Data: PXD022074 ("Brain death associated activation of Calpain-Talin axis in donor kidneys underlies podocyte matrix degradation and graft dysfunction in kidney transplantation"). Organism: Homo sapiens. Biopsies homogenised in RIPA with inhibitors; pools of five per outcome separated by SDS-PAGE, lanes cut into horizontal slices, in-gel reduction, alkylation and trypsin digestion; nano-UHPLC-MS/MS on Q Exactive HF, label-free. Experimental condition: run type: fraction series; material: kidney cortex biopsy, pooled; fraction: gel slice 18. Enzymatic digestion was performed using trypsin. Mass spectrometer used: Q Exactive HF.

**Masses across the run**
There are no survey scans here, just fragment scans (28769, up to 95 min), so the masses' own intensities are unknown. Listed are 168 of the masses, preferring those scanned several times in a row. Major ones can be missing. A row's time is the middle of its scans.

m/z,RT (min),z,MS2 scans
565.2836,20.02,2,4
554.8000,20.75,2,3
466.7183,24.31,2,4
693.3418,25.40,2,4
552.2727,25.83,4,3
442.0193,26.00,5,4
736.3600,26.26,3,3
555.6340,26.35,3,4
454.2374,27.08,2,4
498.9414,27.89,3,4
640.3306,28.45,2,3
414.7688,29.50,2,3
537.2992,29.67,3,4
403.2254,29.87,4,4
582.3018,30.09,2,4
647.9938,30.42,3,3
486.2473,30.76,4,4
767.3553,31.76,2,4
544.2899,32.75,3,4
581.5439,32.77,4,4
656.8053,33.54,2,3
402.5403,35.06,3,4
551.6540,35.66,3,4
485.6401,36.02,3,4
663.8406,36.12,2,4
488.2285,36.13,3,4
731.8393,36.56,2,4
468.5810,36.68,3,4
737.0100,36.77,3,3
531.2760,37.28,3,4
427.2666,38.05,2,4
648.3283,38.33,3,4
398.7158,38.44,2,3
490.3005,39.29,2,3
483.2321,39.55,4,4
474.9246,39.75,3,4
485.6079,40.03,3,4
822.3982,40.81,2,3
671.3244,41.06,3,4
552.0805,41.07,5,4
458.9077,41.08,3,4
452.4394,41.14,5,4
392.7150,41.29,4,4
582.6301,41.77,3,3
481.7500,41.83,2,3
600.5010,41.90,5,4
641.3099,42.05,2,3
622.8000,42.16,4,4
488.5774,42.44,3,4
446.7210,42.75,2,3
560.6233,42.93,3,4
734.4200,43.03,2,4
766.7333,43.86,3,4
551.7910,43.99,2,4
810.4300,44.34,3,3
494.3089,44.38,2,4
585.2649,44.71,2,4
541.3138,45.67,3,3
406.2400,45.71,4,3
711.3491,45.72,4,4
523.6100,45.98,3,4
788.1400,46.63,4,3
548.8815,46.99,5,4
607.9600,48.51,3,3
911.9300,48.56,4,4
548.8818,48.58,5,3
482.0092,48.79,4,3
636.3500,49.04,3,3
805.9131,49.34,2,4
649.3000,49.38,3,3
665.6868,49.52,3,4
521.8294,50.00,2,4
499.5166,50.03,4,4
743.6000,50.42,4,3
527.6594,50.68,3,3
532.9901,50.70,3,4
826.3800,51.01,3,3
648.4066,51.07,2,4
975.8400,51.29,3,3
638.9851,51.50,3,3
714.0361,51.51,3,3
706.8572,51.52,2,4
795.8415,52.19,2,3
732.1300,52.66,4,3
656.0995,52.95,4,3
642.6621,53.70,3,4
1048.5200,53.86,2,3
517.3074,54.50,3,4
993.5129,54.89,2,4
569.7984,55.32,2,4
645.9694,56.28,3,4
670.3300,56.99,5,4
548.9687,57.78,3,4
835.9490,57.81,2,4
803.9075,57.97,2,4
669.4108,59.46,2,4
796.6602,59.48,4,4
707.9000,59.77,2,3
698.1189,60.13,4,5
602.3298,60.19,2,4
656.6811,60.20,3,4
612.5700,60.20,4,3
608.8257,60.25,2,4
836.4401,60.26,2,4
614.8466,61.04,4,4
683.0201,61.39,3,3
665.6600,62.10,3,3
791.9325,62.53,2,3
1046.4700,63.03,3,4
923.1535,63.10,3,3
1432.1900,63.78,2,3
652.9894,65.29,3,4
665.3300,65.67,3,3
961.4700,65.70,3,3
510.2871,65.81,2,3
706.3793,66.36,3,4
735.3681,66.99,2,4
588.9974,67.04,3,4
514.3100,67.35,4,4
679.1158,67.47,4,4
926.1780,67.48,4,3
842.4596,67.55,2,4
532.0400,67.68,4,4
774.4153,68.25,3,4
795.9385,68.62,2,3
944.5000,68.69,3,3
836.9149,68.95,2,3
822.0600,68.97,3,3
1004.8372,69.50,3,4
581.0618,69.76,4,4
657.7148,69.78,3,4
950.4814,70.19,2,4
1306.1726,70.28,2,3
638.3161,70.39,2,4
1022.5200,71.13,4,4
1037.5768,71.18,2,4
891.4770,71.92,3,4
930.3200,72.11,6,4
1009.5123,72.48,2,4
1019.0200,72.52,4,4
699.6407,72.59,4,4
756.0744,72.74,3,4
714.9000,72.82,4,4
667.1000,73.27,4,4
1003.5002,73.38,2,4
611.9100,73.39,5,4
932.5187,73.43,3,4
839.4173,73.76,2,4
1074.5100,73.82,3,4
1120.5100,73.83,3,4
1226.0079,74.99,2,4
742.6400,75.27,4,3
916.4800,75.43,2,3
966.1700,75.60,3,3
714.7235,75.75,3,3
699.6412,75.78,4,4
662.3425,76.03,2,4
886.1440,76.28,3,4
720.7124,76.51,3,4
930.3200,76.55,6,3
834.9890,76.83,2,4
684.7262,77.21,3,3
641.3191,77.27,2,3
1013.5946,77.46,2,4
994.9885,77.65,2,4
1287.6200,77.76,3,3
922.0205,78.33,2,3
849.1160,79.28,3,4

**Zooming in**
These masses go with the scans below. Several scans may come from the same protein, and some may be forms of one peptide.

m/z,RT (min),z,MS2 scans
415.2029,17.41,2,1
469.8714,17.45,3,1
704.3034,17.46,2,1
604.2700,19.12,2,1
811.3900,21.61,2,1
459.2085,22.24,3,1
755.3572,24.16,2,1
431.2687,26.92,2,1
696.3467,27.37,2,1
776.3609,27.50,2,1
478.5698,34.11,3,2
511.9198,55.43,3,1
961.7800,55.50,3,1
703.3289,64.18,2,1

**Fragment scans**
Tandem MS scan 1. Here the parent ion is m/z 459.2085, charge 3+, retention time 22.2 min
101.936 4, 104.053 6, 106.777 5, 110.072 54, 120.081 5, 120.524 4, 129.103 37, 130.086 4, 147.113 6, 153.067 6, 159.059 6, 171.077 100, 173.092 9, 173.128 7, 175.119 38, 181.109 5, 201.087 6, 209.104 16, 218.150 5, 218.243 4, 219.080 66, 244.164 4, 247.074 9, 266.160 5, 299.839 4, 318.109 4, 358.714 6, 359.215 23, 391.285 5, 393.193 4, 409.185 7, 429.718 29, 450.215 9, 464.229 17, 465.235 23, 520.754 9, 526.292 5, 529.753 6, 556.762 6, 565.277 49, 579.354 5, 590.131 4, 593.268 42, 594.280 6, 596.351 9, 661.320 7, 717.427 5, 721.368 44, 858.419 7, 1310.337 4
Best match: DMAEAHKEAMSR
Estimated confidence: very strong, 99%
From: 26S proteasome non-ATPase regulatory subunit 9 (PSMD9, O00233)
Assigned peaks: {"a2": 219.080, "imm. H": 110.072, "y10^2+": 565.277, "y6": 721.368, "y5": 593.268, "y1": 175.119, "y7^2+": 429.718, "y8^2+": 465.235, "y4": 464.229, "AH internal": 209.104, "AE-CO internal": 173.092, "b2": 247.074, "y9-H2O^2+": 520.754, "y7": 858.419, "AEAH internal": 409.185, "y9^2+": 529.753, "y10-NH3^2+": 556.762, "AE internal": 201.087, "imm. M": 104.053, "HK internal": 266.160, "AH-CO internal": 181.109, "y3": 393.193, "b3": 318.109}

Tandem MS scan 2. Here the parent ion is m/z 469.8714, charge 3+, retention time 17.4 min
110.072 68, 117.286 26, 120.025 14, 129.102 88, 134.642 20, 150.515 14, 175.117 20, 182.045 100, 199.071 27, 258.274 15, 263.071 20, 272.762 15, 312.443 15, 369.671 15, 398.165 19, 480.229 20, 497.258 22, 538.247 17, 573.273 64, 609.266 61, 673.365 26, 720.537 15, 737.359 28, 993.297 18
Best match: DM[+15.9949]AEAHKEAM[+15.9949]SR
Estimated confidence: strong, 90%
From: 26S proteasome non-ATPase regulatory subunit 9 (PSMD9, O00233)
Assigned peaks: {"imm. H": 110.072, "y10^2+": 573.273, "y5": 609.266, "y6": 737.359, "b2-CH4SO": 199.071, "y6-CH4SO": 673.365, "y4": 480.229, "y1": 175.117, "b2": 263.071}

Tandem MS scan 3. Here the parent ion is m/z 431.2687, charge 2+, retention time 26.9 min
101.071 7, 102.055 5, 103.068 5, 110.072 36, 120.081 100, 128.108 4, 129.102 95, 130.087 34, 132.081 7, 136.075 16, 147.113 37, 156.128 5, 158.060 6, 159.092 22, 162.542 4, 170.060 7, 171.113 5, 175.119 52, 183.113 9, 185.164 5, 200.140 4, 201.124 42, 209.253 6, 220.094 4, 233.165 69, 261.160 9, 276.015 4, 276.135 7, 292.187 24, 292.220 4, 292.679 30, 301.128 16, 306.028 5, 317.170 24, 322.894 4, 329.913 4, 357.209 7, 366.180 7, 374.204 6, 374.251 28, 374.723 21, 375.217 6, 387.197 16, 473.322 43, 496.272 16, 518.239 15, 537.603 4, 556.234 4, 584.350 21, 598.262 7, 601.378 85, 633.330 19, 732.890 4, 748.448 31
Best match: LFQVAKR
Estimated confidence: strong, 95%
From: MICOS complex subunit MIC25 (CHCHD6, Q9BRQ6)
Assigned peaks: {"imm. F": 120.081, "y5": 601.378, "a2": 233.165, "y1": 175.119, "y4": 473.322, "y6": 748.448, "y5-NH3^2+": 292.679, "y3": 374.251, "y5-NH3": 584.350, "y6^2+": 374.723, "b2": 261.160, "FQ internal": 276.135, "imm. Q": 101.071, "VA internal": 171.113, "AK internal": 200.140}

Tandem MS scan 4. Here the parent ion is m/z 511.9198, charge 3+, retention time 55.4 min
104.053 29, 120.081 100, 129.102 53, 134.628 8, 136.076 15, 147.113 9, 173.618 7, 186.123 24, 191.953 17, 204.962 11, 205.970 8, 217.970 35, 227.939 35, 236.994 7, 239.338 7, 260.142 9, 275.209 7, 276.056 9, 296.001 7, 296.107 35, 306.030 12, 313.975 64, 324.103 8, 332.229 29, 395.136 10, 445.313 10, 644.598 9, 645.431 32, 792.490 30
Best match: C[+57.0215]YADTMFSLLGKK
Estimated confidence: very strong, 99%
From: Thiopurine S-methyltransferase (TPMT, P51580)
Assigned peaks: {"imm. F": 120.081, "y1-H2O": 129.102, "a2": 296.107, "y6": 645.431, "y7": 792.490, "imm. M": 104.053, "y3": 332.229, "GK internal": 186.123, "imm. Y": 136.076, "y4": 445.313, "b3": 395.136, "y1": 147.113, "b2": 324.103, "y2": 275.209}

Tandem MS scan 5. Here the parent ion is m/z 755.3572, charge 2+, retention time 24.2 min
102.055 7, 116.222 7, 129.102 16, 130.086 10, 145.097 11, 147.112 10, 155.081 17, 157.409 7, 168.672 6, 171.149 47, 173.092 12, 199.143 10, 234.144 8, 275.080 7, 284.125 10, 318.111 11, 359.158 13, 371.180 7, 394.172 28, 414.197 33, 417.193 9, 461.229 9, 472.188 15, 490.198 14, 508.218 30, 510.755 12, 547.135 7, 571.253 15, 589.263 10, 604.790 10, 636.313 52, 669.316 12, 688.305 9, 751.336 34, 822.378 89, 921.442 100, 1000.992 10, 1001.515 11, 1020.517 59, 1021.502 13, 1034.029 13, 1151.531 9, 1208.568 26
Best match: ATEGMVVADKNC[+57.0215]SK
Estimated confidence: very strong, 99%
From: Proteasome subunit beta type-7 (PSMB7, Q99436)
Assigned peaks: {"y8": 921.442, "y7": 822.378, "y9": 1020.517, "y5": 636.313, "VV-CO internal": 171.149, "y6": 751.336, "y4": 508.218, "y3": 394.172, "y11": 1208.568, "b2-H2O": 155.081, "y1-H2O": 129.102, "b5-H2O": 472.188, "b6-H2O": 571.253, "b5": 490.198, "b4": 359.158, "y9^2+": 510.755, "b2": 173.092, "y12^2+": 669.316, "EGM internal": 318.111, "a2": 145.097, "y11^2+": 604.790, "y1-NH3": 130.086, "b3-H2O": 284.125, "b6": 589.263, "y1": 147.112, "VV internal": 199.143, "y8^2+": 461.229, "y2": 234.144, "imm. E": 102.055, "NC[+57.0215] internal": 275.080}

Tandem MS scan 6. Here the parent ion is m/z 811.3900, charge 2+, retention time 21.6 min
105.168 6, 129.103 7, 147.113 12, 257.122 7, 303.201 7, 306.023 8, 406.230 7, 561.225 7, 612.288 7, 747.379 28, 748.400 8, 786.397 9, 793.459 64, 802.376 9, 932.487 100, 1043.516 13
Best match: SGSSGGQQPSGMKEGVK at M+1
Estimated confidence: strong, 90%
From: MICOS complex subunit MIC25 (CHCHD6, Q9BRQ6)
Assigned peaks: {"y9": 932.487, "y10-NH3": 1043.516, "y1": 147.113, "parent-NH3^2+": 802.376, "y7": 748.400, "y3": 303.201, "y1-H2O": 129.103, "b7": 561.225, "QQ internal": 257.122}

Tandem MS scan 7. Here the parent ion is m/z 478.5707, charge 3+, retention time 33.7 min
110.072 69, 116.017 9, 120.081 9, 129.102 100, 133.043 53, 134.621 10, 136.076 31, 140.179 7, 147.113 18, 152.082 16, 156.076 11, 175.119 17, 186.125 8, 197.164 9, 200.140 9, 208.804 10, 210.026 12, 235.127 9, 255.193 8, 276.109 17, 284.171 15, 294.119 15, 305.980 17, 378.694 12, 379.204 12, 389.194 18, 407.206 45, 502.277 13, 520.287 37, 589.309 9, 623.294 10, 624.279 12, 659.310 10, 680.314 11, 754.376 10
Best match: [+42.0106]-HNIIC[+57.0215]LQNDHK
Estimated confidence: strong, 90%
From: 26S proteasome non-ATPase regulatory subunit 9 (PSMD9, O00233)
Assigned peaks: {"y1-H2O": 129.102, "imm. H": 110.072, "imm. C(cam)": 133.043, "b3": 407.206, "b4": 520.287, "b3-H2O": 389.194, "y1": 147.113, "b2-H2O": 276.109, "a1": 152.082, "b2": 294.119, "y2": 284.171, "b4-H2O": 502.277, "y5-NH3": 624.279, "a3": 379.204, "b5": 680.314, "y6": 754.376, "y5-H2O": 623.294}

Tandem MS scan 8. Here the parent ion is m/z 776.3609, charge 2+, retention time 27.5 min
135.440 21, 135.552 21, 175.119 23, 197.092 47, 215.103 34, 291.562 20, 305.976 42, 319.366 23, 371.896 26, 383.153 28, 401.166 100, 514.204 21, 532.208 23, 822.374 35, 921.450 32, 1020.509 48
Best match: [+42.0106]-ATEGMVVADKNC[+57.0215]SK
Estimated confidence: weak, 40%
Could also be: something unlisted - weak, 60%
From: Proteasome subunit beta type-7 (PSMB7, Q99436), if the peptide is right
Assigned peaks: {"b4": 401.166, "y9": 1020.509, "b2-H2O": 197.092, "y7": 822.374, "b2": 215.103, "y8": 921.450, "b4-H2O": 383.153, "b5": 532.208, "b5-H2O": 514.204}

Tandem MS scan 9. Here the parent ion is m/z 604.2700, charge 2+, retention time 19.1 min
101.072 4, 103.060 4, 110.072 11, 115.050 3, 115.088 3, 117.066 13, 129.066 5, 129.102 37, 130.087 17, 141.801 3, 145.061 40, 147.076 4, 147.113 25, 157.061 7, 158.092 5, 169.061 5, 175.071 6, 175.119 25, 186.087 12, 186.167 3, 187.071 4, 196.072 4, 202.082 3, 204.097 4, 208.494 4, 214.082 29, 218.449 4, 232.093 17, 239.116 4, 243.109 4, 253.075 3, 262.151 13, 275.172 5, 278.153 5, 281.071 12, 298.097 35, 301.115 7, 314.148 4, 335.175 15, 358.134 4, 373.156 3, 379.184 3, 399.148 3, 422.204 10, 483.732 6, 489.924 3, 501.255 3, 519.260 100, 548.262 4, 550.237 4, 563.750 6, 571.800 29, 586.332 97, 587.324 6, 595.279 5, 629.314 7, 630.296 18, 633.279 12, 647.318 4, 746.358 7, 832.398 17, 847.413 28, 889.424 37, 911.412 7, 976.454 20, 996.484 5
Best match: SGSSGGQQPSGMK
Estimated confidence: very strong, 99%
From: MICOS complex subunit MIC25 (CHCHD6, Q9BRQ6)
Assigned peaks: {"y5": 519.260, "b2": 145.061, "y1-H2O": 129.102, "y9": 889.424, "b3-H2O": 214.082, "y1": 147.113, "y10": 976.454, "y6-NH3": 630.296, "y1-NH3": 130.087, "y8": 832.398, "b3": 232.093, "y3": 335.175, "a2": 117.066, "GQ internal": 186.087, "y4": 422.204, "b4-H2O": 301.115, "SS-H2O internal": 157.061, "y6-H2O": 629.314, "SS internal": 175.071, "GQ-CO internal": 158.092, "y2": 278.153, "SS-CO internal": 147.076, "y6": 647.318, "b5-H2O": 358.134, "GQQ internal": 314.148, "a3": 204.097, "imm. Q": 101.072, "GGQ internal": 243.109, "y7-H2O^2+": 379.184, "PSGM internal": 373.156, "SGG internal": 202.082, "GG internal": 115.050}

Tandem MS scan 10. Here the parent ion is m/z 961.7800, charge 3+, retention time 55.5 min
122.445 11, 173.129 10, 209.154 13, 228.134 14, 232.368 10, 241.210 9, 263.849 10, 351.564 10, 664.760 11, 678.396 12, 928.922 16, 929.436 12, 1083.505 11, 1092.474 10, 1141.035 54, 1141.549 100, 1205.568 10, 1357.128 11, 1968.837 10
Best match: unidentified

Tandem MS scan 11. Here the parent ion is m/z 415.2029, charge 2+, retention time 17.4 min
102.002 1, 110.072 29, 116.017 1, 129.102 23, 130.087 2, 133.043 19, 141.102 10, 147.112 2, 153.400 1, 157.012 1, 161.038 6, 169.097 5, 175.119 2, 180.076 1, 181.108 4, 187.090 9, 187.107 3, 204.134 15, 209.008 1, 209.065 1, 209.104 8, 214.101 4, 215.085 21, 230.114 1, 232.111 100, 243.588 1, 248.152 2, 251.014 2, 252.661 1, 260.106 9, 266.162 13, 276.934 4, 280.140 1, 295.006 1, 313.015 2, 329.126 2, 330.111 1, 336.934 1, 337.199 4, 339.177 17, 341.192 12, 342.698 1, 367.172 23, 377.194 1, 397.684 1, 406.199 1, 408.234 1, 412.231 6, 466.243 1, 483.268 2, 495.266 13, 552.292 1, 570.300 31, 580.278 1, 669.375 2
Best match: C[+57.0215]VSAAHKG
Estimated confidence: very strong, 99%
From: MICOS complex subunit MIC25 (CHCHD6, Q9BRQ6)
Assigned peaks: {"a2": 232.111, "y6": 570.300, "imm. H": 110.072, "SAAH internal": 367.172, "a1": 133.043, "y2": 204.134, "HK internal": 266.162, "y3": 341.192, "b2": 260.106, "AH internal": 209.104, "y4": 412.231, "AHK internal": 337.199, "AH-CO internal": 181.108, "y2-NH3": 187.107, "y5": 483.268, "b3-H2O": 329.126, "parent-H2O^2+": 406.199, "SAA internal": 230.114, "AAHK internal": 408.234, "y6-H2O": 552.292, "AAH internal": 280.140, "y5-NH3": 466.243}

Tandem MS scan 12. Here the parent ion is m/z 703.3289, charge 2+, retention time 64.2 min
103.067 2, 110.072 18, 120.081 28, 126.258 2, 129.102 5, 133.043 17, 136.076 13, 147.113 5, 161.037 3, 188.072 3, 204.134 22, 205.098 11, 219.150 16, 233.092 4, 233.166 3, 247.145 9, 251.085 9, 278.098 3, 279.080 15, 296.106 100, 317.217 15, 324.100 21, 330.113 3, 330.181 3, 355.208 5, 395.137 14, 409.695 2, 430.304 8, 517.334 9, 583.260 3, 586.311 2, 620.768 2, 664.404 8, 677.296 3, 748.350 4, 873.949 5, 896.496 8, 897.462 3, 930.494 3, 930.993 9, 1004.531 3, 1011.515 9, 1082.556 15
Compared with scan 4, this peptide measures about 128.09 Da lighter. Shared peaks include scan 4's b2, b3 and y1. Moved by the same mass: scan 4's y3 to 204.134 (y2 here), y4 to 317.217 (y3 here), y6 to 517.334 (y5 here), y7 to 664.404 (y6 here).
Best match: C[+57.0215]YADTMFSLLGK
Estimated confidence: very strong, 99%
From: Thiopurine S-methyltransferase (TPMT, P51580)
Assigned peaks: {"a2": 296.106, "imm. F": 120.081, "y2": 204.134, "b2": 324.100, "a1": 133.043, "y3": 317.217, "y10": 1082.556, "b3": 395.137, "imm. Y": 136.076, "y9": 1011.515, "y5": 517.334, "y4": 430.304, "y6": 664.404, "y8": 896.496, "y1-H2O": 129.102, "y1": 147.113}

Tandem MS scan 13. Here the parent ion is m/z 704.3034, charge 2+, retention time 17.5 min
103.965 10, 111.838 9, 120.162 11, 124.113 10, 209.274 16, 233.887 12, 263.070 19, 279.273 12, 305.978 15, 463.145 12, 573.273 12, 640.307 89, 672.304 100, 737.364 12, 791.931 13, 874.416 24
The same neutral mass as scan 2, in a different charge state and at about the same time. The peaks in common include that scan's b2, y6 and y10^2+.
Best match: DM[+15.9949]AEAHKEAM[+15.9949]SR
Estimated confidence: strong, 90%
From: 26S proteasome non-ATPase regulatory subunit 9 (PSMD9, O00233)
Assigned peaks: {"parent-CH4SO^2+": 672.304, "y7": 874.416, "b2": 263.070, "y10^2+": 573.273, "y6": 737.364, "b4": 463.145}

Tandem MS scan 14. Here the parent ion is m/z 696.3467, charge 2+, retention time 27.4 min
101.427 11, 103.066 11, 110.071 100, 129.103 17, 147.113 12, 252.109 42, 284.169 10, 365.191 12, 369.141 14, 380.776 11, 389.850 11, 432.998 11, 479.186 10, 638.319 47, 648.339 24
Compared with scan 7, this peptide measures about 42.01 Da lighter. Shared peaks include scan 7's y1 and y2. Shifted by that mass: scan 7's b2 to 252.109, b3 to 365.191.
Best match: HNIIC[+57.0215]LQNDHK
Estimated confidence: very strong, 99%
From: 26S proteasome non-ATPase regulatory subunit 9 (PSMD9, O00233)
Assigned peaks: {"imm. H": 110.071, "b5": 638.319, "b2": 252.109, "y1-H2O": 129.103, "b3": 365.191, "y1": 147.113, "y2": 284.169}

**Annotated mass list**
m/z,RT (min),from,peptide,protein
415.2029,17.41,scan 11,C[+57.0215]VSAAHKG,CHCHD6
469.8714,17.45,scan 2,DM[+15.9949]AEAHKEAM[+15.9949]SR,PSMD9
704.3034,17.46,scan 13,DM[+15.9949]AEAHKEAM[+15.9949]SR,PSMD9
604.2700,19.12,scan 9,SGSSGGQQPSGMK,CHCHD6
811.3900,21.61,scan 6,SGSSGGQQPSGMKEGVK at M+1,CHCHD6
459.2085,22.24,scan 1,DMAEAHKEAMSR,PSMD9
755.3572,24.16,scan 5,ATEGMVVADKNC[+57.0215]SK,PSMB7
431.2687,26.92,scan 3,LFQVAKR,CHCHD6
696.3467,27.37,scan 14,HNIIC[+57.0215]LQNDHK,PSMD9
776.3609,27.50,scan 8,[+42.0106]-ATEGMVVADKNC[+57.0215]SK (only a guess),"PSMB7, if the peptide is right"
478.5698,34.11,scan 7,[+42.0106]-HNIIC[+57.0215]LQNDHK,PSMD9
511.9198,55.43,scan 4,C[+57.0215]YADTMFSLLGKK,TPMT
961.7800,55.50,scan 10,unassigned,-
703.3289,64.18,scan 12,C[+57.0215]YADTMFSLLGK,TPMT

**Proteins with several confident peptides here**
- Scans 1, 2, 7, 13 and 14: 2 peptides of 26S proteasome non-ATPase regulatory subunit 9 (PSMD9, O00233). These scans cover residues 77-87 and 111-122 of its 223 residues.
- Scans 3, 6, 9 and 11: 4 peptides of MICOS complex subunit MIC25 (CHCHD6, Q9BRQ6). These scans cover residues 72-88, 101-107 and 228-235 of its 235 residues.
- Scans 4 and 12: 2 peptides of Thiopurine S-methyltransferase (TPMT, P51580). These scans cover residues 165-177 of its 245 residues.